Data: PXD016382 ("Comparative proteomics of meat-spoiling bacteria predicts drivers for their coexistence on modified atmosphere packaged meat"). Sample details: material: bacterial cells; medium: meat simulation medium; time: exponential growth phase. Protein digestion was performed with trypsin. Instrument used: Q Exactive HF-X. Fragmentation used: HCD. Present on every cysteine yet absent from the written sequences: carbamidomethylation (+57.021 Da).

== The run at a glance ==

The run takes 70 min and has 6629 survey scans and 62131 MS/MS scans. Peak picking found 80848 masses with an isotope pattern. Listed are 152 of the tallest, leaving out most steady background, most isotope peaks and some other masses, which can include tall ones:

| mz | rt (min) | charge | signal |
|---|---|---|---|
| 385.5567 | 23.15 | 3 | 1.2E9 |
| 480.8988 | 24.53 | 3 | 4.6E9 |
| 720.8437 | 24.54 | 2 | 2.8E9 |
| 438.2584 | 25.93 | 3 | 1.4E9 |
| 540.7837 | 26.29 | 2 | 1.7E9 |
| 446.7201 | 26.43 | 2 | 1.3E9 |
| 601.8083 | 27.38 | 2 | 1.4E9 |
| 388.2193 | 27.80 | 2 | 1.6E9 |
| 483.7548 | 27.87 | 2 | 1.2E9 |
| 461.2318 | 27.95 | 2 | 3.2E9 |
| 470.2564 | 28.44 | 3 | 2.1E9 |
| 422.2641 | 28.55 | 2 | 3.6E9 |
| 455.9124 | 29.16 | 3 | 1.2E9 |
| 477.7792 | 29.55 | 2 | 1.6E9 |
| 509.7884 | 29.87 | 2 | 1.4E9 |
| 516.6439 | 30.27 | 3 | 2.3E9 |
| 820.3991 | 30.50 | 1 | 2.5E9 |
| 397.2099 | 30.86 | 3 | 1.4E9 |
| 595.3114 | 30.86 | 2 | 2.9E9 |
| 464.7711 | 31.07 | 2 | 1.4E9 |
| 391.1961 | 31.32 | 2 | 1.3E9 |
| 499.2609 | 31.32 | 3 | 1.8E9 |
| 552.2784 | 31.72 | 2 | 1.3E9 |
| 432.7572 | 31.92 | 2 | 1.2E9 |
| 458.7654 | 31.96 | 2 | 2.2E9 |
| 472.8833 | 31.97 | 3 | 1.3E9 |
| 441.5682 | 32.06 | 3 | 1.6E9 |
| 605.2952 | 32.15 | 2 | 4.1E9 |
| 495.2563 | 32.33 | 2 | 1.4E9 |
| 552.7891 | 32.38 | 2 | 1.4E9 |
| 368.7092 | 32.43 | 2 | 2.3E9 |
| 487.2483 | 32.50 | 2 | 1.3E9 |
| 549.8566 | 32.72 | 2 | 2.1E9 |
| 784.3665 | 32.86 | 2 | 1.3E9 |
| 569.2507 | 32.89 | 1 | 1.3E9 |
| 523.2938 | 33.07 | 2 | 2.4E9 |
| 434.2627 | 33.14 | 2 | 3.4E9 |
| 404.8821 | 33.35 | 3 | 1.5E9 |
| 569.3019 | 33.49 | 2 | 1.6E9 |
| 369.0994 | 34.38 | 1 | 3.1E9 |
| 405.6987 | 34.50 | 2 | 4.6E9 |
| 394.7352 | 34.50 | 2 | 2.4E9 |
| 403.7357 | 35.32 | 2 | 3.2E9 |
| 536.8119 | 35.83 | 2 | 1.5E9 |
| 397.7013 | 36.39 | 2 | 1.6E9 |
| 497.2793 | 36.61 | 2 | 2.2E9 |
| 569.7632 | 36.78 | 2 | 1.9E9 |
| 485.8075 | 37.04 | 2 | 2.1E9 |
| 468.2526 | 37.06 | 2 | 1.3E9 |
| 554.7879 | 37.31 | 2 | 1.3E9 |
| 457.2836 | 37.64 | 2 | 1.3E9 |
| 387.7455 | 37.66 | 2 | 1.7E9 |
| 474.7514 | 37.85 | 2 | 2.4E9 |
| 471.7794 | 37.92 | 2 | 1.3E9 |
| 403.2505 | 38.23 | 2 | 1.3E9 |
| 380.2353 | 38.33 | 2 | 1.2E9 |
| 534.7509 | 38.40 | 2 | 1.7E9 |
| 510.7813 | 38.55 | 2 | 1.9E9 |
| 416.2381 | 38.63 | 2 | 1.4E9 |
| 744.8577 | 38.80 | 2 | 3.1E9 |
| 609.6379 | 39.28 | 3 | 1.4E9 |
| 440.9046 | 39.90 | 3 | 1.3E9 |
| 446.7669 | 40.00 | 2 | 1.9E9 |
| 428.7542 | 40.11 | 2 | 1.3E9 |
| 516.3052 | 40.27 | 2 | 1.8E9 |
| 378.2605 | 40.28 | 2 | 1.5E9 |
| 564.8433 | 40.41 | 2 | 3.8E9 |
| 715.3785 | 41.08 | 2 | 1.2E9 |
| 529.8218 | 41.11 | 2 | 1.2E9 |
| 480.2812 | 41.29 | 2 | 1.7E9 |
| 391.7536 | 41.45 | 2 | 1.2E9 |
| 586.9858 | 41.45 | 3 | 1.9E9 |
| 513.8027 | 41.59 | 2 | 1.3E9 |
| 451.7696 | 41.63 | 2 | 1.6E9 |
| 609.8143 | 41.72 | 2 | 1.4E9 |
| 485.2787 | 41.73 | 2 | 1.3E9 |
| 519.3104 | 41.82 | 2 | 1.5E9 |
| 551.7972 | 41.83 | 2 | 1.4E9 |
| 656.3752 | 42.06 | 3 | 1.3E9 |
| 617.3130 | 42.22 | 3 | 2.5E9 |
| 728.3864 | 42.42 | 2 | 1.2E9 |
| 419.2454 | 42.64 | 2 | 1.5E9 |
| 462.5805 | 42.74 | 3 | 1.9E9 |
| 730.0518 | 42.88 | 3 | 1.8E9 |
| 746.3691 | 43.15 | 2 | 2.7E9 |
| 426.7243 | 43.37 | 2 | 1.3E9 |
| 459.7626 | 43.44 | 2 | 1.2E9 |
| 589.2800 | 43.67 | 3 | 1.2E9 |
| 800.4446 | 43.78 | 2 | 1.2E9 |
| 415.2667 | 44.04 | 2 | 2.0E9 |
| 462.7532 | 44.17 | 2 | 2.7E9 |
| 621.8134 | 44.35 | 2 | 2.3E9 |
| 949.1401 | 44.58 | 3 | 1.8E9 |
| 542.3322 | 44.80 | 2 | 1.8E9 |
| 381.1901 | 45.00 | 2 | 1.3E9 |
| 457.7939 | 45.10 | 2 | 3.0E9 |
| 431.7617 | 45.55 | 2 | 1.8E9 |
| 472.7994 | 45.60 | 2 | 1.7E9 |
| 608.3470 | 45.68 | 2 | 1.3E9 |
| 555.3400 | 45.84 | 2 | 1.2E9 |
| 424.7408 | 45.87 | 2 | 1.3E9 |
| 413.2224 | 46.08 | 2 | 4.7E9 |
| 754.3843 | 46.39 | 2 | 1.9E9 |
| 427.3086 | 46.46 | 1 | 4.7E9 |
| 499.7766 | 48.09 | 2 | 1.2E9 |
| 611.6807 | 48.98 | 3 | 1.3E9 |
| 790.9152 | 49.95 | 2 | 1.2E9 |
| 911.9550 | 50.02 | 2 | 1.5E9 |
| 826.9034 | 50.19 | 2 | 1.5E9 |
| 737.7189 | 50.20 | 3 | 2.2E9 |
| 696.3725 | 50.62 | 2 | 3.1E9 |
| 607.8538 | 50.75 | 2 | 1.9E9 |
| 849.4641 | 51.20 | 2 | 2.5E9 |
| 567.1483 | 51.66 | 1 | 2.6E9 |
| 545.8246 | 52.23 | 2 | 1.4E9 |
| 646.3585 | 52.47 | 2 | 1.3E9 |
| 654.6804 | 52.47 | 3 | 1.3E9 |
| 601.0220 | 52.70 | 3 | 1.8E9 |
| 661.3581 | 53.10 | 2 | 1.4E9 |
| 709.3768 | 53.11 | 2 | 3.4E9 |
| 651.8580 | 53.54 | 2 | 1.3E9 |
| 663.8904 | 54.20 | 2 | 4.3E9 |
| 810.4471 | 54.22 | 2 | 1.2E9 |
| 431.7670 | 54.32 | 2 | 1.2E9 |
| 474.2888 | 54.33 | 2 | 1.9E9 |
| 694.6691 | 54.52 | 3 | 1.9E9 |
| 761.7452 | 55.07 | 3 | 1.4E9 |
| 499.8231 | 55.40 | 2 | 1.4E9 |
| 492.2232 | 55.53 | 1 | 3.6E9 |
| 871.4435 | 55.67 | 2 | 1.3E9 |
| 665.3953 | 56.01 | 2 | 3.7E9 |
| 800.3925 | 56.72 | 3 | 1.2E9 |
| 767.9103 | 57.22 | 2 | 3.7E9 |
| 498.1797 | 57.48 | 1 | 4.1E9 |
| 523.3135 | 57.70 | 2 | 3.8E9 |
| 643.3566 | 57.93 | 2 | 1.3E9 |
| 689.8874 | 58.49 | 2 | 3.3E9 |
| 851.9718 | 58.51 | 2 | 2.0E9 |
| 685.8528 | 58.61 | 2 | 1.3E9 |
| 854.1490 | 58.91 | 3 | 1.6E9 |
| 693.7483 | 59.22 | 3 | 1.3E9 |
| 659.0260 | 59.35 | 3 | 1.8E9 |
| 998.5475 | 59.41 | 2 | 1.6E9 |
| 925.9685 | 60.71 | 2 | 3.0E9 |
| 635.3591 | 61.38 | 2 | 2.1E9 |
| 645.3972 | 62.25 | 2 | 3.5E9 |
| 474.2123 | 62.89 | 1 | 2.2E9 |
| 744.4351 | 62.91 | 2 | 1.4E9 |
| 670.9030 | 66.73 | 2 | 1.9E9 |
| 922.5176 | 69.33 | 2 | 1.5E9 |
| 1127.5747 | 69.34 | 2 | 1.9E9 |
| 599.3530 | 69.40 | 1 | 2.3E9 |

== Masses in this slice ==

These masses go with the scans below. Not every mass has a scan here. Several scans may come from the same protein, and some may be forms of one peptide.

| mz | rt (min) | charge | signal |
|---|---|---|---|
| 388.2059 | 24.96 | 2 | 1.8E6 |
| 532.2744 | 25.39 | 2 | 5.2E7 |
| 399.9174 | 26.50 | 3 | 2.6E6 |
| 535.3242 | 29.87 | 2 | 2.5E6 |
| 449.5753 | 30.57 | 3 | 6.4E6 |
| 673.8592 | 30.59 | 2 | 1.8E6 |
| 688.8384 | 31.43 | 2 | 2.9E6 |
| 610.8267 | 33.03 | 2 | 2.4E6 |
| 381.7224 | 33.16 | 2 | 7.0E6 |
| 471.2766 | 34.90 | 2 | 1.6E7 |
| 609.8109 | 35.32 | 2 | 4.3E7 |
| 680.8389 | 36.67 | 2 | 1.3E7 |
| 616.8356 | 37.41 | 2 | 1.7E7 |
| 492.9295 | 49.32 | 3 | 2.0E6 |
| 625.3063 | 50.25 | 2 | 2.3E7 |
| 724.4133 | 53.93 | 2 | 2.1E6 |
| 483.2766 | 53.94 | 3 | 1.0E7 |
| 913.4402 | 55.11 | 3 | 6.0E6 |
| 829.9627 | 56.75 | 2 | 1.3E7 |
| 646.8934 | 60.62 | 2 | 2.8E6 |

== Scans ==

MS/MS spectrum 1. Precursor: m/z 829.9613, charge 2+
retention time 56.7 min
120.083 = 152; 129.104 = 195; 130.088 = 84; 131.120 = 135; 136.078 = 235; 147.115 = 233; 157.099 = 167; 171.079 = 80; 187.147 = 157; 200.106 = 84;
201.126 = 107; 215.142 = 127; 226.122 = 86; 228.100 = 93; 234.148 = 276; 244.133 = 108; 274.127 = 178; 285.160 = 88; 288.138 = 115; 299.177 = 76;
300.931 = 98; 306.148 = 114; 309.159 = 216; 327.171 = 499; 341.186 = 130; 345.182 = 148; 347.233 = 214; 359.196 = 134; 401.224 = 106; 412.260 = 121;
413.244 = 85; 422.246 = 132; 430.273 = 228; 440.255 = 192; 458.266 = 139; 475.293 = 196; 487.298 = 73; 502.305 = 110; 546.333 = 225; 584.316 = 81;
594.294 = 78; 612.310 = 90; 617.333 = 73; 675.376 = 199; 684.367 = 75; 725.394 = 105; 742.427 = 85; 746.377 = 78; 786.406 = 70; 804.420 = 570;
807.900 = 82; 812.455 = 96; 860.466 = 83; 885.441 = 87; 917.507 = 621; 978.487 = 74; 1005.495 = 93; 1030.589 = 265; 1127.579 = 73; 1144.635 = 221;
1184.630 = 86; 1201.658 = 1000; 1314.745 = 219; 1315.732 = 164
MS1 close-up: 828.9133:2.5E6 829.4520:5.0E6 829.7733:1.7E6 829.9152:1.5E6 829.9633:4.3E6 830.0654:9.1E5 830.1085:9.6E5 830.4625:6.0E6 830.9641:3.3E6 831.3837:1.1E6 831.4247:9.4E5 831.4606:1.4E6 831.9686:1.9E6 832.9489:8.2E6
Potential peptides:
1) VGSTIGNLIEEAQLSK	99%
Peak assignments: 129.104 is a2+, 130.088 is y1-NH3+, 147.115 is y1+, 157.099 is b2+, 187.147 is internal-TI-CO, 200.106 is internal-AQ, 201.126 is internal-LS, 215.142 is internal-TI, 226.122 is b3-H2O+, 234.148 is y2+, 244.133 is b3+, 285.160 is internal-IGN, 327.171 is b4-H2O+, 345.182 is b4+, 347.233 is y3+, 359.196 is internal-GSTI, 430.273 is a5+, 440.255 is b5-H2O+, 458.266 is b5+, 475.293 is y4+, 546.333 is y5+, 612.310 is b7-NH3+, 675.376 is y6+, 725.394 is b8-NH3+, 742.427 is b8+, 786.406 is y7-H2O+, 804.420 is y7+, 917.507 is y8+, 1030.589 is y9+, 1144.635 is y10+, 1184.630 is b12+, 1201.658 is y11+, 1314.745 is y12+
Another precursor seems to contribute: FGTILIDLGGGQSTAAVMHDNQLK (3+, m/z 829.44): 306.148 is b3+, 502.305 is y4+, 617.333 is y5+, 885.441 is y7+

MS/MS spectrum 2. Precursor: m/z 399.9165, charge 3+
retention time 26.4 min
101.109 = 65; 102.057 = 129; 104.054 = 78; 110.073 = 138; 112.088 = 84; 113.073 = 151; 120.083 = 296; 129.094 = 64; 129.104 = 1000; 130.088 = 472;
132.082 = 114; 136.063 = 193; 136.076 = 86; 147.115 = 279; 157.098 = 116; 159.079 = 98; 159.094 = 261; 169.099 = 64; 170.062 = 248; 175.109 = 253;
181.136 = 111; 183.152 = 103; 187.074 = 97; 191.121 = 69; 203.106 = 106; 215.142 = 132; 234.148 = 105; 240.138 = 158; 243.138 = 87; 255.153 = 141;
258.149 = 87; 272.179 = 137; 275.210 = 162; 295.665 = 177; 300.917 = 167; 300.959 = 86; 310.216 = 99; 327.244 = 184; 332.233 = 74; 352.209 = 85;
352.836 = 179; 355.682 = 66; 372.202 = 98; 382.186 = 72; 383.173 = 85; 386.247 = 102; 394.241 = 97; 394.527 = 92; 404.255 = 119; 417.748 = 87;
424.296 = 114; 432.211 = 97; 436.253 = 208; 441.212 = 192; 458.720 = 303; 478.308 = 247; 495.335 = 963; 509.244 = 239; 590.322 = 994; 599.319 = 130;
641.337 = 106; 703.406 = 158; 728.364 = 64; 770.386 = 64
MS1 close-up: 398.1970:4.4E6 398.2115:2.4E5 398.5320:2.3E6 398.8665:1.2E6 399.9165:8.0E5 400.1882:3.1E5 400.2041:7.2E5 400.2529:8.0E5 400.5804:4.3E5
Potential peptides:
1) KVVPAIGEEKK	99%
Peak assignments: 101.109 is a1+, 102.057 is imm(E), 129.104 is y1-H2O+, 130.088 is y1-NH3+, 147.115 is y1+, 159.079 is internal-GE-CO, 169.099 is internal-PA, 187.074 is internal-GE, 258.149 is y4-H2O++, 275.210 is y2+, 295.665 is y5++, 310.216 is b3-NH3+, 327.244 is b3+, 352.209 is y6++, 386.247 is y3-H2O+, 394.241 is precursor-NH3+++, 404.255 is y3+, 424.296 is b4+, 436.253 is y8++, 478.308 is b5-NH3+, 495.335 is b5+, 590.322 is y5+, 703.406 is y6+

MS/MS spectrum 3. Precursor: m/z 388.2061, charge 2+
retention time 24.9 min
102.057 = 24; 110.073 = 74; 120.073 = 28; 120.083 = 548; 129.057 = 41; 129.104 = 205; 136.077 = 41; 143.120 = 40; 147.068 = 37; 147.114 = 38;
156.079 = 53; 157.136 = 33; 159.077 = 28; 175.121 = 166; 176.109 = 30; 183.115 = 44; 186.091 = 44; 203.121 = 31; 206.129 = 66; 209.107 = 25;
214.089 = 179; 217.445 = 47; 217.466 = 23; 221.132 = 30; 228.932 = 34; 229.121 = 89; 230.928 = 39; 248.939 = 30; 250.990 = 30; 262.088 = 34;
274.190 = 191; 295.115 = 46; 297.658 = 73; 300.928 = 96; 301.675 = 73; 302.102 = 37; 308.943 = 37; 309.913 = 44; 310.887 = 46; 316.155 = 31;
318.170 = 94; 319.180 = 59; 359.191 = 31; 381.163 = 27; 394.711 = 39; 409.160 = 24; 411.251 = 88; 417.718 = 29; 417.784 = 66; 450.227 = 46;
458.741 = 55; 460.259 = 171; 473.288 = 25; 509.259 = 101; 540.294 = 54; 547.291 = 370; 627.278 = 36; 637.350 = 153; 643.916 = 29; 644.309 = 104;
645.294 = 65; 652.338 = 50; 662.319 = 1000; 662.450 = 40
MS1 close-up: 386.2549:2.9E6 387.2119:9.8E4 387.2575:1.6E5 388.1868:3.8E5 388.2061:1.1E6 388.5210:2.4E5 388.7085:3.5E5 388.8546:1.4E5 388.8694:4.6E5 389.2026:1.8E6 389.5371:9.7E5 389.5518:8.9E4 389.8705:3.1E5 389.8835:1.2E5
Potential peptides:
1) IDSANQK	35%
2) another sequence or form	65%
Peak assignments: 129.104 is y1-H2O+, 147.114 is y1+, 229.121 is b2+, 316.155 is b3+, 460.259 is y4+, 547.291 is y5+, 644.309 is y6-H2O+, 645.294 is y6-NH3+, 662.319 is y6+

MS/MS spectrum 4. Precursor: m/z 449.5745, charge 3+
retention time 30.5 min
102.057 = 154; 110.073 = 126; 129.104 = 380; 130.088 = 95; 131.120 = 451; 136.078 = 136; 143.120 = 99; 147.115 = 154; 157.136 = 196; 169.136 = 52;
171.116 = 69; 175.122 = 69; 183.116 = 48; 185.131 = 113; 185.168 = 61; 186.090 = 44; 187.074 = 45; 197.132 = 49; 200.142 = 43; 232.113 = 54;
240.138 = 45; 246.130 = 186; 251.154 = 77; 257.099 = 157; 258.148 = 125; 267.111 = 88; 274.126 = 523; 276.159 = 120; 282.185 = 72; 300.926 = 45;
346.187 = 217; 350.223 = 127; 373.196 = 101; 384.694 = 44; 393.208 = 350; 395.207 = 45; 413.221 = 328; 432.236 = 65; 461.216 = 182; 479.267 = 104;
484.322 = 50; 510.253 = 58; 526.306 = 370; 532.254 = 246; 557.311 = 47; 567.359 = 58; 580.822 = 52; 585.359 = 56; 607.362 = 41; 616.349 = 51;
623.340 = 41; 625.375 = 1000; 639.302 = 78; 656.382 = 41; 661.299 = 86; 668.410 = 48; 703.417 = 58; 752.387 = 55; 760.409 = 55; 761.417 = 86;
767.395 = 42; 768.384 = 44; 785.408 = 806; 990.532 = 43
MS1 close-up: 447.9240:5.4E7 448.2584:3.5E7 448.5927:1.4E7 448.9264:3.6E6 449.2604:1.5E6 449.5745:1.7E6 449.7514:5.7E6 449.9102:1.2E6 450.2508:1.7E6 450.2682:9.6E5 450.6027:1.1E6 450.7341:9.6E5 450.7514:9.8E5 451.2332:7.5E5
Potential peptides:
1) KELLTTEADGNR	90%
Peak assignments: 102.057 is imm(E), 175.122 is y1+, 240.138 is b2-H2O+, 258.148 is b2+, 346.187 is y3+, 461.216 is y4+, 484.322 is b4+, 532.254 is y5+, 567.359 is b5-H2O+, 661.299 is y6+, 668.410 is b6-H2O+
Another precursor seems to contribute: LCVLHEK (2+, m/z 449.75): 147.115 is y1+, 274.126 is b2+, 276.159 is y2+, 373.196 is b3+, 413.221 is y3+, 526.306 is y4+, 623.340 is b5+, 625.375 is y5+, 752.387 is b6+, 785.408 is y6+

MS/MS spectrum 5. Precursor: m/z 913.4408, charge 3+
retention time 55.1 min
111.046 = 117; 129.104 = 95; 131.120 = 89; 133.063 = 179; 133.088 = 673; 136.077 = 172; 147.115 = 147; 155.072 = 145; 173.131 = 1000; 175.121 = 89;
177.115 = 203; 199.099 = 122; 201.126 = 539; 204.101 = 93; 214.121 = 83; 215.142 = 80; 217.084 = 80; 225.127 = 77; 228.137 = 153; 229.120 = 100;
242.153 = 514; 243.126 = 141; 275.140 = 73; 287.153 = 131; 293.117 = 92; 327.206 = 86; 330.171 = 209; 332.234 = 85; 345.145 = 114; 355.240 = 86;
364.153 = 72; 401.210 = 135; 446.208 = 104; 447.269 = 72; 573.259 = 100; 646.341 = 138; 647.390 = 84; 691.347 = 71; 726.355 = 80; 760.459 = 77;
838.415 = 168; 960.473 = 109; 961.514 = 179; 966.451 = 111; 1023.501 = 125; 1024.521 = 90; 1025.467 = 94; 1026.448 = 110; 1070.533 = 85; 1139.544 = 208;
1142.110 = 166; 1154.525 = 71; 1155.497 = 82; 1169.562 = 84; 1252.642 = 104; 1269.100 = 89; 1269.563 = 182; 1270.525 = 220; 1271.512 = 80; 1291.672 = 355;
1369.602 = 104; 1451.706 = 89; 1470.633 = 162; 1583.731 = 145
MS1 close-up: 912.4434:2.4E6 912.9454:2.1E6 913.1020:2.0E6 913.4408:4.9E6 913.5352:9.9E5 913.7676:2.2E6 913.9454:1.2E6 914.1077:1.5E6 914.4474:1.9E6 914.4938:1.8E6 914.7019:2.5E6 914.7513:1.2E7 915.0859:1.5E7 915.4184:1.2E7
Potential peptides:
1) SIEAYEITESYCPGDFDLSIDGKK as its M+1 isotope	90%
Peak assignments: 129.104 is y1-H2O+, 136.077 is imm(Y), 147.115 is y1+, 173.131 is a2+, 201.126 is b2+, 330.171 is b3+, 332.234 is y3+, 364.153 is internal-EAY, 401.210 is b4+, 646.341 is y12++, 726.355 is y13++, 966.451 is y17++, 1269.100 is y22++, 1291.672 is y12+, 1451.706 is y13+

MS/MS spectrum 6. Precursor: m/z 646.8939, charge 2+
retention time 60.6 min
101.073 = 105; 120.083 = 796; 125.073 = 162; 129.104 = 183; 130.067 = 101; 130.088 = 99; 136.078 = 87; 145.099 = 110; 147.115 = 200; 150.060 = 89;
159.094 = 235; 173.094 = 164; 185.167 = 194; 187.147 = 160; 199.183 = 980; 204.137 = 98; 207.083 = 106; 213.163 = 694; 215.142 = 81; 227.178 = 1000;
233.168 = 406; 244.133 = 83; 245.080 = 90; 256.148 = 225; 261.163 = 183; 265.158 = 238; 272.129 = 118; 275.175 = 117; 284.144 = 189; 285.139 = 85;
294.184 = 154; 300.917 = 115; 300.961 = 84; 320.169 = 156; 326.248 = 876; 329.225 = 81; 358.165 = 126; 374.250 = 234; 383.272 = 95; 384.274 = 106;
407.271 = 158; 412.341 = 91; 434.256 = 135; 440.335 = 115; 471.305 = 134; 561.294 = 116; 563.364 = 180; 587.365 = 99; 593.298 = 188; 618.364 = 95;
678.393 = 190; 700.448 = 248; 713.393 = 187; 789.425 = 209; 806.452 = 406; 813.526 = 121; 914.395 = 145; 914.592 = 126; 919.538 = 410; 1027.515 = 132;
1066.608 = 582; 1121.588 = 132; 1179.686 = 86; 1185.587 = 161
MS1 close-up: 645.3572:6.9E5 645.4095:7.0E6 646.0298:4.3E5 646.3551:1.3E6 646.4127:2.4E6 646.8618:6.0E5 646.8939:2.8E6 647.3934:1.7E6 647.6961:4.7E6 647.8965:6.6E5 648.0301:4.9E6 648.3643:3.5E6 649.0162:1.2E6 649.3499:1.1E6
Potential peptides:
1) ILFIQDGVIFK	99%
Peak assignments: 101.073 is imm(Q), 120.083 is imm(F), 129.104 is y1-H2O+, 130.088 is y1-NH3+, 147.115 is y1+, 185.167 is internal-VI-CO, 199.183 is a2+, 213.163 is internal-VI, 227.178 is b2+, 233.168 is internal-LF-CO, 261.163 is internal-LF, 272.129 is internal-DGV, 294.184 is y2+, 374.250 is b3+, 407.271 is y3+, 563.364 is y5+, 678.393 is y6+, 713.393 is b6-NH3+, 789.425 is y7-NH3+, 806.452 is y7+, 919.538 is y8+, 1066.608 is y9+, 1179.686 is y10+

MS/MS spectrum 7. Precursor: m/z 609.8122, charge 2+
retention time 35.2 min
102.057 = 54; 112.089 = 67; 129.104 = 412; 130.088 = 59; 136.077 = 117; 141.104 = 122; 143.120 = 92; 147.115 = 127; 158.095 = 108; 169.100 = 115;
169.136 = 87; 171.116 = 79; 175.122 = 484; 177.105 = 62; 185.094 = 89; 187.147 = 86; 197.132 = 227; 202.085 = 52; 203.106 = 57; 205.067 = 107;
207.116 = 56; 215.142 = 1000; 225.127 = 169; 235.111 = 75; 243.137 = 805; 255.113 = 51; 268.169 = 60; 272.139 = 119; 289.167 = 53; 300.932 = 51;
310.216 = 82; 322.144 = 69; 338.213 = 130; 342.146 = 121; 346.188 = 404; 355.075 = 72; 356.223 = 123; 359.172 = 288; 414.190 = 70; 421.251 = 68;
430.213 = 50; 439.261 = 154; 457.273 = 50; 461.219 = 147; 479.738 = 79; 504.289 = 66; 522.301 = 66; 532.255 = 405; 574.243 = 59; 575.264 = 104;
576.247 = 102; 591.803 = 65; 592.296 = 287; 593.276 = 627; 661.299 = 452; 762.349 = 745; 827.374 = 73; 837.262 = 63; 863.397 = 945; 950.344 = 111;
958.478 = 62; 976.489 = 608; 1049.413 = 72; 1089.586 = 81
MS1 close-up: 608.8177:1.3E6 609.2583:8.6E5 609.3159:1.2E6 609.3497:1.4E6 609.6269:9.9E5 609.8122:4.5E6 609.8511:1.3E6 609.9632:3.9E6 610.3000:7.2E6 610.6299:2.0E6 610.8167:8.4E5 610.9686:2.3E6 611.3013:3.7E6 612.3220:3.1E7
Against scan 4, this peptide measures about 128.09 Da lighter. Shared peaks include that scan's y1+, y3+, y4+, y5+ and y6+. Moved by the same mass: scan 4's b4+ to 356.223 (b3+ here).
Potential peptides:
1) ELLTTEADGNR	99%
Peak assignments: 102.057 is a1+, 112.089 is imm(R-NH3), 158.095 is y1-NH3+, 175.122 is y1+, 185.094 is internal-TT-H2O, 203.106 is internal-TT, 215.142 is a2+, 225.127 is b2-H2O+, 243.137 is b2+, 272.139 is y2-NH3+, 289.167 is y2+, 322.144 is y6-H2O++, 338.213 is b3-H2O+, 346.188 is y3+, 356.223 is b3+, 439.261 is b4-H2O+, 457.273 is b4+, 461.219 is y4+, 479.738 is y9-H2O++, 532.255 is y5+, 661.299 is y6+, 762.349 is y7+, 863.397 is y8+, 958.478 is y9-H2O+, 976.489 is y9+

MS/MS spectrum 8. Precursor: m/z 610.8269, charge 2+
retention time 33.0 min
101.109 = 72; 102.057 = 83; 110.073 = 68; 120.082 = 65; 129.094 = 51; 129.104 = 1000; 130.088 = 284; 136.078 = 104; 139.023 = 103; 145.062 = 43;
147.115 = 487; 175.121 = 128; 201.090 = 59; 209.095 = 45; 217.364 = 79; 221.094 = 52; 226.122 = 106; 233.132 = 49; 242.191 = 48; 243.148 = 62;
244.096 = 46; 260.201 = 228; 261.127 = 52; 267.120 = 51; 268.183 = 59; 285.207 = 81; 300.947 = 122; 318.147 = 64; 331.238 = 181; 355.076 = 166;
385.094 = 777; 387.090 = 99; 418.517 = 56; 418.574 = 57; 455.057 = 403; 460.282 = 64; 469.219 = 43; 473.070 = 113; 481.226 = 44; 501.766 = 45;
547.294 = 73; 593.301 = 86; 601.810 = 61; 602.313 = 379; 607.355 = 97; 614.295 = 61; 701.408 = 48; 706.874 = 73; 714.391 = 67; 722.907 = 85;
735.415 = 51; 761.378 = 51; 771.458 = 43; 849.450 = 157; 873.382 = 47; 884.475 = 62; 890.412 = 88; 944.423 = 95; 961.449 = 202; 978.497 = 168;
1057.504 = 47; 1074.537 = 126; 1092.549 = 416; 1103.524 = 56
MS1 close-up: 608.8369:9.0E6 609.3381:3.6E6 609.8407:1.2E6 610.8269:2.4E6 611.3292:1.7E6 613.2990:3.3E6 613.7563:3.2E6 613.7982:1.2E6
Potential peptides:
1) KNENQFEALK	99%
Peak assignments: 101.109 is a1+, 102.057 is imm(E), 120.082 is imm(F), 129.104 is y1-H2O+, 130.088 is y1-NH3+, 147.115 is y1+, 201.090 is internal-EA, 226.122 is b2-NH3+, 242.191 is y2-H2O+, 243.148 is b2+, 244.096 is internal-NE, 260.201 is y2+, 331.238 is y3+, 460.282 is y4+, 469.219 is b4-NH3+, 481.226 is b8++, 601.810 is precursor-H2O++, 602.313 is precursor-NH3++, 607.355 is y5+, 614.295 is b5+, 735.415 is y6+, 761.378 is b6+, 849.450 is y7+, 873.382 is b7-NH3+, 890.412 is b7+, 944.423 is b8-NH3+, 961.449 is b8+, 978.497 is y8+, 1057.504 is b9-NH3+, 1074.537 is b9+, 1092.549 is y9+

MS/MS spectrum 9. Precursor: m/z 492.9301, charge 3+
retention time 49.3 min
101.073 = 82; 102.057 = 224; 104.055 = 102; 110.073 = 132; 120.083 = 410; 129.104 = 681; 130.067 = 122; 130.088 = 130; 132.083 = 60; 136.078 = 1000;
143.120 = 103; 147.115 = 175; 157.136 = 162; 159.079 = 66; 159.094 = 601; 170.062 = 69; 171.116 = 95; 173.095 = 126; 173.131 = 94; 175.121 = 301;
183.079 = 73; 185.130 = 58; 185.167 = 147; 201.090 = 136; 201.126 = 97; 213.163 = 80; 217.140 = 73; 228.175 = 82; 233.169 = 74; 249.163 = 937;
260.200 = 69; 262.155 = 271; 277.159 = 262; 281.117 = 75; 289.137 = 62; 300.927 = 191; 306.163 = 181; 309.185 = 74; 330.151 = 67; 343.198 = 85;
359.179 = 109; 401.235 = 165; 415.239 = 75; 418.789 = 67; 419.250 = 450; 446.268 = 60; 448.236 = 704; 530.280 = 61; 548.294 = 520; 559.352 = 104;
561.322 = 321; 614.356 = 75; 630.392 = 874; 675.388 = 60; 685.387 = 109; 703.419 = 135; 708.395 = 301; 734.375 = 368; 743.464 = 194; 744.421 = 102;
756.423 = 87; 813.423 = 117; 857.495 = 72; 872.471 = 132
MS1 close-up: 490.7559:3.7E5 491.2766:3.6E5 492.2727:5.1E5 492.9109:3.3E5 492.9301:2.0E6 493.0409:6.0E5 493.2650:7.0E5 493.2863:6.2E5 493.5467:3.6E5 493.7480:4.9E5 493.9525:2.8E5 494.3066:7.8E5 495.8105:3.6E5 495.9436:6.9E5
Potential peptides:
1) VKISDAEWEIMR	98%
Peak assignments: 102.057 is imm(E), 104.055 is imm(M), 159.094 is imm(W), 175.121 is y1+, 228.175 is b2+, 289.137 is y2-NH3+, 306.163 is y2+, 359.179 is y5-NH3++, 419.250 is y3+, 530.280 is y4-H2O+, 548.294 is y4+, 614.356 is b6+, 734.375 is y5+

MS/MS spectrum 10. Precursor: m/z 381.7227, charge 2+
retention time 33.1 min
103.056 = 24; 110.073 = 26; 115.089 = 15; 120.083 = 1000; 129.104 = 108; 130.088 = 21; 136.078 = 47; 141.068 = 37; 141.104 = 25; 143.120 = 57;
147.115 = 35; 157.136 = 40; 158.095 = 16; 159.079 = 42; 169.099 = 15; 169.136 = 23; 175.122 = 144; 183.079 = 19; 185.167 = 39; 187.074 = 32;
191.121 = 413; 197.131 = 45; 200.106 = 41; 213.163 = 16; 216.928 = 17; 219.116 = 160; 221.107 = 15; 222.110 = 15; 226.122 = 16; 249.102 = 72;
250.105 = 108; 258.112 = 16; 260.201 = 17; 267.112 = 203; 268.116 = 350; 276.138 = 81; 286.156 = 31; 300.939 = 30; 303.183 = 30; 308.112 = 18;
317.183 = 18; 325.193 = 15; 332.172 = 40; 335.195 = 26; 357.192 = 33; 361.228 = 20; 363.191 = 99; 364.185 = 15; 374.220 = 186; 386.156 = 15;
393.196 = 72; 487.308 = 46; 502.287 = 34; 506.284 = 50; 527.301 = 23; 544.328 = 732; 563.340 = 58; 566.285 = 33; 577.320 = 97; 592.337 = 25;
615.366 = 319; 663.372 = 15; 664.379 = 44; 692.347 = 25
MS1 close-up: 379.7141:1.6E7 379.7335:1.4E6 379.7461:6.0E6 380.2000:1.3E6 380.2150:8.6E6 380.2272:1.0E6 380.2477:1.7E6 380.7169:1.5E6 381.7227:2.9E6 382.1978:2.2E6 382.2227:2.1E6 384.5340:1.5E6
Potential peptides:
1) FAGIAQR	99%
Peak assignments: 120.083 is imm(F), 158.095 is y1-NH3+, 175.122 is y1+, 191.121 is a2+, 200.106 is internal-AQ, 219.116 is b2+, 276.138 is b3+, 286.156 is y2-NH3+, 303.183 is y2+, 357.192 is y3-NH3+, 374.220 is y3+, 487.308 is y4+, 527.301 is y5-NH3+, 544.328 is y5+, 615.366 is y6+
Another precursor seems to contribute: ADALSMR (2+, m/z 382.20): 187.074 is b2+, 258.112 is b3+, 393.196 is y3+, 506.284 is y4+, 577.320 is y5+, 692.347 is y6+

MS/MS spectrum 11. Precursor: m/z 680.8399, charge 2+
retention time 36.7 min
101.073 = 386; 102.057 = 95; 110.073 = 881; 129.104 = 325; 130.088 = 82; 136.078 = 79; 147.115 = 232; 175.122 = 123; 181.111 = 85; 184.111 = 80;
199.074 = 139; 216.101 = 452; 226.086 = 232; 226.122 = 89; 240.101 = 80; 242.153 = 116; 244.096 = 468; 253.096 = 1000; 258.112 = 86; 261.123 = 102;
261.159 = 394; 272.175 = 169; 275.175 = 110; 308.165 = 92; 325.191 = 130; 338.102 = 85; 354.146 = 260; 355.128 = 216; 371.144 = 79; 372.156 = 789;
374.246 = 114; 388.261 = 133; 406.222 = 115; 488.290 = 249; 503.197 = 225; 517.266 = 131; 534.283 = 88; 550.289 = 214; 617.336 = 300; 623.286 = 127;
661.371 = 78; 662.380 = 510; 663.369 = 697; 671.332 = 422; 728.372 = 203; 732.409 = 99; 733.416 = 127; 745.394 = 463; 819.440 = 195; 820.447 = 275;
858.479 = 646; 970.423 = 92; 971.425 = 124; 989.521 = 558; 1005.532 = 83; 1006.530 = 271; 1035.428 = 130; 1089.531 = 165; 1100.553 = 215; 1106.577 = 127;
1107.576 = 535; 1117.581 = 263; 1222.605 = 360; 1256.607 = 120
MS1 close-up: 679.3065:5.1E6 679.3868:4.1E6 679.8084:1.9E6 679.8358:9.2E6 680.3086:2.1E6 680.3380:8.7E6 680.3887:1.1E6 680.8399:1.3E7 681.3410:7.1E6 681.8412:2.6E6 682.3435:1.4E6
Potential peptides:
1) NEQMLQENLNK	99%
Peak assignments: 101.073 is imm(Q), 102.057 is imm(E), 129.104 is y1-H2O+, 130.088 is y1-NH3+, 147.115 is y1+, 216.101 is a2+, 226.086 is b2-H2O+, 240.101 is internal-EQ-H2O, 242.153 is internal-LQ, 244.096 is b2+, 258.112 is internal-EQ, 261.159 is y2+, 354.146 is b3-H2O+, 355.128 is b3-NH3+, 372.156 is b3+, 374.246 is y3+, 488.290 is y4+, 503.197 is b4+, 550.289 is y9-H2O++, 617.336 is y5+, 728.372 is y6-NH3+, 745.394 is y6+, 858.479 is y7+, 989.521 is y8+, 1100.553 is y9-NH3+, 1117.581 is y9+

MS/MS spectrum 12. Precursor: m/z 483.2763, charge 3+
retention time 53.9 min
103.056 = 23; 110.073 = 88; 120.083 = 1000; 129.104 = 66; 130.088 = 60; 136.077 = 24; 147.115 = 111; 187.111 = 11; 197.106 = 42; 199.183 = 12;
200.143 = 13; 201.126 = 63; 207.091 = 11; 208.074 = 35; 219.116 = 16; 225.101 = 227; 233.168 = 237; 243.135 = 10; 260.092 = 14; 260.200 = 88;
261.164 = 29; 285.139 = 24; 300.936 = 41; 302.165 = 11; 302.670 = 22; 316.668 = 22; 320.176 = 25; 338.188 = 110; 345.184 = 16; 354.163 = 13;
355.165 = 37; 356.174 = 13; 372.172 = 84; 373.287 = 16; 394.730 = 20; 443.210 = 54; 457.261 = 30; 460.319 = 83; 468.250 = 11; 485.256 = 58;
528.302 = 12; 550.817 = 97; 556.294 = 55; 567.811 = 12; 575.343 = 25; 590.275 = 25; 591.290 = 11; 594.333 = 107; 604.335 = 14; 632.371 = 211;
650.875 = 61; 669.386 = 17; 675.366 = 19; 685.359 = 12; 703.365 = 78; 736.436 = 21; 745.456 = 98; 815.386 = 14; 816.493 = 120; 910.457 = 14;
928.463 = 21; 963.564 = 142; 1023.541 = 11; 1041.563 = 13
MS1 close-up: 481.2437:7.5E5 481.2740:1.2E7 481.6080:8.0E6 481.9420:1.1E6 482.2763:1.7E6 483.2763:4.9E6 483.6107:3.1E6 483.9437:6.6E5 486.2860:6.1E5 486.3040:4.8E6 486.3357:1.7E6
Potential peptides:
1) FLSHFALGDSLIK	90%
2) FISHFALGDSLIK	5%
The I/L forms fit the peaks equally well.
Peak assignments (first sequence): 110.073 is imm(H), 120.083 is imm(F), 129.104 is y1-H2O+, 130.088 is y1-NH3+, 147.115 is y1+, 197.106 is internal-SH-CO, 201.126 is internal-LS, 207.091 is internal-SH-H2O, 219.116 is internal-FA, 225.101 is internal-SH, 233.168 is a2+, 243.135 is b4++, 260.092 is internal-GDS, 260.200 is y2+, 261.164 is b2+, 285.139 is internal-HF, 316.668 is b5++, 320.176 is internal-LSH-H2O, 338.188 is internal-LSH, 354.163 is internal-SHF-H2O, 356.174 is internal-HFA, 372.172 is internal-SHF, 373.287 is y3+, 443.210 is internal-SHFA, 457.261 is a4+, 460.319 is y4+, 485.256 is b4+, 550.817 is y10++, 575.343 is y5+, 594.333 is y11++, 632.371 is y6+, 650.875 is y12++, 675.366 is a6+, 685.359 is b6-H2O+, 703.365 is b6+, 745.456 is y7+, 816.493 is y8+, 963.564 is y9+

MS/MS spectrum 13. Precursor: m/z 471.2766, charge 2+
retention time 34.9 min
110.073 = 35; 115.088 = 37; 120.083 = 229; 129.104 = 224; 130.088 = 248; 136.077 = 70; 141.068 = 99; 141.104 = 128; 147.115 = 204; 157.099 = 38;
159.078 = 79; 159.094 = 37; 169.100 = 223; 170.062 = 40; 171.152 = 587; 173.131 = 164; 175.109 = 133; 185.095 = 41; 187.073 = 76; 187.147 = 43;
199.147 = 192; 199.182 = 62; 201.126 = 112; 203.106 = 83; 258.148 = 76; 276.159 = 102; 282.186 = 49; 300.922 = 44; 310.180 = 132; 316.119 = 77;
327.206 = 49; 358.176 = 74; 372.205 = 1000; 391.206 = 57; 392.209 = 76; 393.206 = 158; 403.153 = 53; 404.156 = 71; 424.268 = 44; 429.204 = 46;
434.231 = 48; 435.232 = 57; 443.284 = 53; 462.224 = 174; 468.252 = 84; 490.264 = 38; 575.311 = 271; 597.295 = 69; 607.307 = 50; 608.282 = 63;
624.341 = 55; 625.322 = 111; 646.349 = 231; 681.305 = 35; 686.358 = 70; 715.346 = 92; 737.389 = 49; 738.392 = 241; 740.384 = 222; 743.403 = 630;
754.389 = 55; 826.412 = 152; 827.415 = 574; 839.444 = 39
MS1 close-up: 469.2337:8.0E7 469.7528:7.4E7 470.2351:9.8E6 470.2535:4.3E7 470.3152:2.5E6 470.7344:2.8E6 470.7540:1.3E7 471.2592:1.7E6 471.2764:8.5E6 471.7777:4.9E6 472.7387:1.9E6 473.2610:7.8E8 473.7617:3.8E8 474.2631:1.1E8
Potential peptides:
1) VVPAIGEEK	99%
Peak assignments: 129.104 is y1-H2O+, 130.088 is y1-NH3+, 141.104 is internal-PA-CO, 147.115 is y1+, 159.078 is internal-GE-CO, 169.100 is internal-PA, 171.152 is a2+, 187.073 is internal-GE, 199.147 is b2+, 258.148 is y2-H2O+, 276.159 is y2+, 282.186 is internal-PAI, 316.119 is internal-GEE, 372.205 is y7++, 429.204 is internal-IGEE, 462.224 is y4+, 468.252 is internal-PAIGE, 575.311 is y5+, 597.295 is internal-PAIGEE, 646.349 is y6+, 743.403 is y7+

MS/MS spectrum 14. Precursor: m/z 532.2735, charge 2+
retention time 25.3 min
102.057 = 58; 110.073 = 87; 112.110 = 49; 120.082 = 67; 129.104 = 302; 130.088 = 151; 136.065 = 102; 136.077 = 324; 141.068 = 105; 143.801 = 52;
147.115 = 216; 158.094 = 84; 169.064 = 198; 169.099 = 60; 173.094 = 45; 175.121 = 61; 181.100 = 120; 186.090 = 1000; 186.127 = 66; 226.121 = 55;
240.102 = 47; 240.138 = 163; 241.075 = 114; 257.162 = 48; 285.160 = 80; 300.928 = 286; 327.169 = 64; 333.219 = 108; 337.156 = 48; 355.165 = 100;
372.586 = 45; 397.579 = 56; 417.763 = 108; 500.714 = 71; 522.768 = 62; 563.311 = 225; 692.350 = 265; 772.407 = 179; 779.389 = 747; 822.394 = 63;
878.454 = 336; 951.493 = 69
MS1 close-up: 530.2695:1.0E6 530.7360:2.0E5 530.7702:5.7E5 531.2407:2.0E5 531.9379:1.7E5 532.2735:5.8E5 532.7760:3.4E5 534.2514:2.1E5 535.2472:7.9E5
Potential peptides:
1) ANVSETESVK	99%
Peak assignments: 102.057 is imm(E), 129.104 is y1-H2O+, 130.088 is y1-NH3+, 147.115 is y1+, 158.094 is a2+, 169.064 is b2-NH3+, 186.090 is b2+, 257.162 is a3+, 285.160 is b3+, 333.219 is y3+, 355.165 is b4-NH3+, 563.311 is y5+, 692.350 is y6+, 779.389 is y7+, 878.454 is y8+

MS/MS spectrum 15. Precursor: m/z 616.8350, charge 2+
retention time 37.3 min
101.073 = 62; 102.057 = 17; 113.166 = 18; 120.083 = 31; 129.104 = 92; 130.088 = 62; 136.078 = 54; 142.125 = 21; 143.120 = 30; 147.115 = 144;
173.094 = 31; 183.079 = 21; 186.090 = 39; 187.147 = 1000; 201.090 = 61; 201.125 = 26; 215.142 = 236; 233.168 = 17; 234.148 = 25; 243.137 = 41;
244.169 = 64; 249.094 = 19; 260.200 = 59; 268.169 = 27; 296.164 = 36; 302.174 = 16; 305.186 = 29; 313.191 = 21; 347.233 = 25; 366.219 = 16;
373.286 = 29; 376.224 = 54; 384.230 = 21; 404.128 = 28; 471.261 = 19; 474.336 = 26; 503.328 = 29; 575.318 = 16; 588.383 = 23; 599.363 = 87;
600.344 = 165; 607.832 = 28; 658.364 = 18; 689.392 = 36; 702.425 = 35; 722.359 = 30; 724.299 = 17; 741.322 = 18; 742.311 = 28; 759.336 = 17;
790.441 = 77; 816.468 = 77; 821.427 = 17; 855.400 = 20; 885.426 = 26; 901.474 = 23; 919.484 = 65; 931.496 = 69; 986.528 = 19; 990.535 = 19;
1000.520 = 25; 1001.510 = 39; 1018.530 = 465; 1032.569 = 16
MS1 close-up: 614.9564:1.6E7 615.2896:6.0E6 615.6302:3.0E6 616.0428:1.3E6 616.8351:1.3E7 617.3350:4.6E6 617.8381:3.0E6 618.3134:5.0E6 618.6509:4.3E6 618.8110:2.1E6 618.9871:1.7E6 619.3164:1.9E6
Potential peptides:
1) TLSDNNNTLIK	99%
Peak assignments: 129.104 is y1-H2O+, 130.088 is y1-NH3+, 147.115 is y1+, 187.147 is a2+, 201.125 is internal-LS, 215.142 is b2+, 260.200 is y2+, 302.174 is b3+, 373.286 is y3+, 474.336 is y4+, 588.383 is y5+, 607.832 is precursor-H2O++, 702.425 is y6+, 741.322 is b7-H2O+, 742.311 is b7-NH3+, 759.336 is b7+, 816.468 is y7+, 931.496 is y8+, 1000.520 is y9-H2O+, 1001.510 is y9-NH3+, 1018.530 is y9+
Another precursor seems to contribute: EAIETADGVTVK (2+, m/z 616.83): 201.090 is b2+, 347.233 is y3+, 503.328 is y5+, 689.392 is y7+, 790.441 is y8+, 919.484 is y9+, 1032.569 is y10+

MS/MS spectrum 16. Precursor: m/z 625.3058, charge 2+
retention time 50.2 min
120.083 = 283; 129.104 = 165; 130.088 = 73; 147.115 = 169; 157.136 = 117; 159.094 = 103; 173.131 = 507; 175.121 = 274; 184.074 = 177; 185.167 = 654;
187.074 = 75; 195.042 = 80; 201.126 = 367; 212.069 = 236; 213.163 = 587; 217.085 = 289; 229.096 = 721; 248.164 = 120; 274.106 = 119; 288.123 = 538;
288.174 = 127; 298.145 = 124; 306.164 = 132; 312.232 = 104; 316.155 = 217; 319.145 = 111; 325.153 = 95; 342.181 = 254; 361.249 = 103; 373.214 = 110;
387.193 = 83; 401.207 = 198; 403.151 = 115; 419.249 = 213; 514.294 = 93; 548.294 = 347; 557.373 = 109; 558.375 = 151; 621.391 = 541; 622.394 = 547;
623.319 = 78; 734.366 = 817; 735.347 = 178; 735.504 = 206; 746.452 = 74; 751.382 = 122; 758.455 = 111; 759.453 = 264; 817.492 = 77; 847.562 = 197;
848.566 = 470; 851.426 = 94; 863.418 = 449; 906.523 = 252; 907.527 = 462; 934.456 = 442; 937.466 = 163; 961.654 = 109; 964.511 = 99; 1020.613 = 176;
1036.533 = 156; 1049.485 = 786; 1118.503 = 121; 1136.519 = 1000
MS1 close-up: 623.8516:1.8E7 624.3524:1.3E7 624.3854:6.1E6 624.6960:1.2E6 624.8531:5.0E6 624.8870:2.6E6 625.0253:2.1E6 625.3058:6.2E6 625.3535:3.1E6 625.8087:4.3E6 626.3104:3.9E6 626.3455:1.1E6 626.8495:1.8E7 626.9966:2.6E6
Relative to scan 9, the neutral mass is about 227.17 Da lighter. The peaks in common include that scan's y1+, y2+, y3+ and y4+. Moved by the same mass: that scan's b6+ to 387.193 (b4+ here).
Potential peptides:
1) ISDAEWEIMR	99%
Peak assignments: 159.094 is imm(W), 173.131 is a2+, 175.121 is y1+, 201.126 is b2+, 274.106 is internal-SDA, 298.145 is b3-H2O+, 306.164 is y2+, 316.155 is b3+, 387.193 is b4+, 403.151 is internal-SDAE, 419.249 is y3+, 548.294 is y4+, 863.418 is y6+, 934.456 is y7+, 1049.485 is y8+, 1118.503 is y9-H2O+, 1136.519 is y9+
Another precursor seems to contribute: NNLFSNPVLTK (2+, m/z 623.85): 147.115 is y1+, 229.096 is b2+, 248.164 is y2+, 342.181 is b3+, 361.249 is y3+, 557.373 is y5+, 758.455 is y7+

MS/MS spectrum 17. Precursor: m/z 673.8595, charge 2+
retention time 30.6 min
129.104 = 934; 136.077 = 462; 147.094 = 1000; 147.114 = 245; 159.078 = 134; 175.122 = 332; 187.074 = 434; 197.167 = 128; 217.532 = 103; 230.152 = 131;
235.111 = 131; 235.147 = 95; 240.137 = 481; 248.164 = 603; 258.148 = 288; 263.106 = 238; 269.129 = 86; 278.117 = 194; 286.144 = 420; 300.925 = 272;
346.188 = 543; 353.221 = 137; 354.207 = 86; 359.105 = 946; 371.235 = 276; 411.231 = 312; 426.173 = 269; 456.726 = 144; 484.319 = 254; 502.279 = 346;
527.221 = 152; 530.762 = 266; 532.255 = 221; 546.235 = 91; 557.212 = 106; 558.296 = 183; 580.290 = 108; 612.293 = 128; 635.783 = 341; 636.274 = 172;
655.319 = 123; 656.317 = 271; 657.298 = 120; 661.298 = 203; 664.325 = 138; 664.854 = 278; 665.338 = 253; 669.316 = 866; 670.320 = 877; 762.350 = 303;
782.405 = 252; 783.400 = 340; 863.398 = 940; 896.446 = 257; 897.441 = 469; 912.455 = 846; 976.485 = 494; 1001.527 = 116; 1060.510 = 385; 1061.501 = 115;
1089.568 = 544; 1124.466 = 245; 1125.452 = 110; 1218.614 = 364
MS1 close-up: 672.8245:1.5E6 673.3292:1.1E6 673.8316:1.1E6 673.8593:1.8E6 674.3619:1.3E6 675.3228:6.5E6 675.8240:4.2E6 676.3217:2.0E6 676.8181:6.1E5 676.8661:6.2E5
Same neutral mass as scan 4, at another charge and at about the same time. Shared peaks include that scan's b2+, b4+, y1+, y3+, y5+ and y6+.
Potential peptides:
1) KELLTTEADGNR	99%
Peak assignments: 175.122 is y1+, 230.152 is a2+, 240.137 is b2-H2O+, 258.148 is b2+, 346.188 is y3+, 353.221 is b3-H2O+, 354.207 is b3-NH3+, 371.235 is b3+, 484.319 is b4+, 532.255 is y5+, 661.298 is y6+, 664.854 is precursor-H2O++, 762.350 is y7+, 863.398 is y8+, 976.485 is y9+, 1001.527 is b9+, 1089.568 is y10+, 1218.614 is y11+

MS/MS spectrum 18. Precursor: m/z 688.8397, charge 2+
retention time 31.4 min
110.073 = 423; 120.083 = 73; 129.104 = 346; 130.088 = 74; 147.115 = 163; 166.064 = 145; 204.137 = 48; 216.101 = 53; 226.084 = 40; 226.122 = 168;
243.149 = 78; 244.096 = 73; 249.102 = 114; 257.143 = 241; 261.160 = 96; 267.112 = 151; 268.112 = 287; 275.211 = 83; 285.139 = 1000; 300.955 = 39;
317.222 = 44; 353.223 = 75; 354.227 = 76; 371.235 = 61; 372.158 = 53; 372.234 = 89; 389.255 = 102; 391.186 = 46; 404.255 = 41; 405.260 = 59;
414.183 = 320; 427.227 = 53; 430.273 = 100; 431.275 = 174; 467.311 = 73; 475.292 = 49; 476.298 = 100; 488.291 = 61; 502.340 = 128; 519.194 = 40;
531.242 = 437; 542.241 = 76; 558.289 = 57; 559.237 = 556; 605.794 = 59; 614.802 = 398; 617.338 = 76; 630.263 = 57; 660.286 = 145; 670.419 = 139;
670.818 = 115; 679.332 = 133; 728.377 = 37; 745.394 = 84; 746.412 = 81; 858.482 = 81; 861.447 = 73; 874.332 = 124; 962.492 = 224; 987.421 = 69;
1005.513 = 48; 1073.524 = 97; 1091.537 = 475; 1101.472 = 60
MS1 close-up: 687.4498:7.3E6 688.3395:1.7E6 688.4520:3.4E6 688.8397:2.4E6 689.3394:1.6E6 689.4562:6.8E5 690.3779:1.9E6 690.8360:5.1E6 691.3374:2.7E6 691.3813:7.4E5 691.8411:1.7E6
Compared with scan 11, the neutral mass is about 16.00 Da heavier. Shared peaks include scan 11's b2+, b3+, y1+, y2+, y4+, y5+, y6+ and y7+. Moved by the same mass: that scan's b4+ to 519.194, y8+ to 1005.513.
Potential peptides:
1) NEQM[+15.9949]LQENLNK	90%
Peak assignments: 129.104 is y1-H2O+, 130.088 is y1-NH3+, 147.115 is y1+, 216.101 is a2+, 226.084 is b2-H2O+, 243.149 is y2-H2O+, 244.096 is b2+, 261.160 is y2+, 372.158 is b3+, 488.291 is y4+, 519.194 is b4+, 558.289 is y9-H2O++, 617.338 is y5+, 728.377 is y6-NH3+, 745.394 is y6+, 858.482 is y7+, 1005.513 is y8+

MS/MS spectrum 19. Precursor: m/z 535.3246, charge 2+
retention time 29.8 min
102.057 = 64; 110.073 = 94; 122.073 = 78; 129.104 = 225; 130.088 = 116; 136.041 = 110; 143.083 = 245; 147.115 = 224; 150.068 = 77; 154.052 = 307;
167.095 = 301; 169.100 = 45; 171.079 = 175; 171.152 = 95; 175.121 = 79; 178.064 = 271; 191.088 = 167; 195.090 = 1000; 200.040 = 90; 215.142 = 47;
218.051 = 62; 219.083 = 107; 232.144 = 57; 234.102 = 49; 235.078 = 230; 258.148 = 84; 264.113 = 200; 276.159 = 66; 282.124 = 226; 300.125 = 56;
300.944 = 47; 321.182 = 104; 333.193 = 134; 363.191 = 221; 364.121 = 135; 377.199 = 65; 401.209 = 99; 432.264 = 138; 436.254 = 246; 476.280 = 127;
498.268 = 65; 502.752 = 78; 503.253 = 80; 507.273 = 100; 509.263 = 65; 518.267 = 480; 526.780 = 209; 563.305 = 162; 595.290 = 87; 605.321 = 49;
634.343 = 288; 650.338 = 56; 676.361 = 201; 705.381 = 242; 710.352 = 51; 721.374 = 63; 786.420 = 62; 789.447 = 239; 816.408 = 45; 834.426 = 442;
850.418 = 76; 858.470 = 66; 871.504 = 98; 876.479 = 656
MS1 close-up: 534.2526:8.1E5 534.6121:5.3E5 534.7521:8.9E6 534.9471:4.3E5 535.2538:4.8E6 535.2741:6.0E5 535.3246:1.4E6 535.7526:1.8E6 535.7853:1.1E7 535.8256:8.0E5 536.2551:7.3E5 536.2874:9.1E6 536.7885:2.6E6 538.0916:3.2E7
Potential peptides: unidentified

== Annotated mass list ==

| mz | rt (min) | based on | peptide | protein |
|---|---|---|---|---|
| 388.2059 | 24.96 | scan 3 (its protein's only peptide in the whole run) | IDSANQK (only a guess) | Uncharacterized protein (A0A291BV66), if the peptide is right (rests on one peptide) |
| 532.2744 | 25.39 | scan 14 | ANVSETESVK | CopY/TcrY family copper transport repressor (A0AAW9JX34) |
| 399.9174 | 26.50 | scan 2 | KVVPAIGEEKK | UPF0223 protein RAK27_16765 (A0AAW9K9N3) |
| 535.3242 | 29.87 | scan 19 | unknown | - |
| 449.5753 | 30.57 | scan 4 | KELLTTEADGNR | CopY/TcrY family copper transport repressor (A0AAW9JX34) |
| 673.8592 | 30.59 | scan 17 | KELLTTEADGNR | CopY/TcrY family copper transport repressor (A0AAW9JX34) |
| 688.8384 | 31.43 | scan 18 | NEQM[+15.9949]LQENLNK | lipL |
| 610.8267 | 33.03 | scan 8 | KNENQFEALK | ABC transporter ATP-binding protein (A0AAW9K8X4) |
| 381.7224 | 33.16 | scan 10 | FAGIAQR | lipL |
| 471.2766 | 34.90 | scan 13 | VVPAIGEEK | UPF0223 protein RAK27_16765 (A0AAW9K9N3) |
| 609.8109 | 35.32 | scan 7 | ELLTTEADGNR | CopY/TcrY family copper transport repressor (A0AAW9JX34) |
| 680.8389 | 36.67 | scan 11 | NEQMLQENLNK | lipL |
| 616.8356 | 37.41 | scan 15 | TLSDNNNTLIK | lipL |
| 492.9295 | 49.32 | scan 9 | VKISDAEWEIMR | CopY/TcrY family copper transport repressor (A0AAW9JX34) |
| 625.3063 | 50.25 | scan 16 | ISDAEWEIMR | CopY/TcrY family copper transport repressor (A0AAW9JX34) |
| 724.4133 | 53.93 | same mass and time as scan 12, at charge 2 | FLSHFALGDSLIK | lipL |
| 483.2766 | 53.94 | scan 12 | FLSHFALGDSLIK | lipL |
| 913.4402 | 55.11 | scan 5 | SIEAYEITESYCPGDFDLSIDGKK as its M+1 isotope | lipL |
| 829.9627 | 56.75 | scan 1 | VGSTIGNLIEEAQLSK | CopY/TcrY family copper transport repressor (A0AAW9JX34) |
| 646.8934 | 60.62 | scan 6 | ILFIQDGVIFK | ABC transporter ATP-binding protein (A0AAW9K8X4) |

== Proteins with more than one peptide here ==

- Scans 1, 4, 7, 9, 14, 16 and 17: 6 peptides of CopY/TcrY family copper transport repressor (RAK27_05980, A0AAW9JX34). These scans cover residues 7-18, 56-67, 72-81 and 96-111 of its 151 residues.
- Scans 2 and 13: 2 peptides of UPF0223 protein RAK27_16765 (RAK27_16765, A0AAW9K9N3). These scans cover residues 50-60 of its 90 residues.
- Scans 5, 10, 11, 12, 15 and 18: 5 peptides of Octanoyl-[GcvH]:protein N-octanoyltransferase (lipL, A0AAW9K9E8). These scans cover residues 29-41, 141-171, 244-254 and 276-286 of its 290 residues.
- Scans 6 and 8: 2 peptides of ABC transporter ATP-binding protein (RAK27_16510, A0AAW9K8X4). These scans cover residues 18-27 and 216-226 of its 252 residues.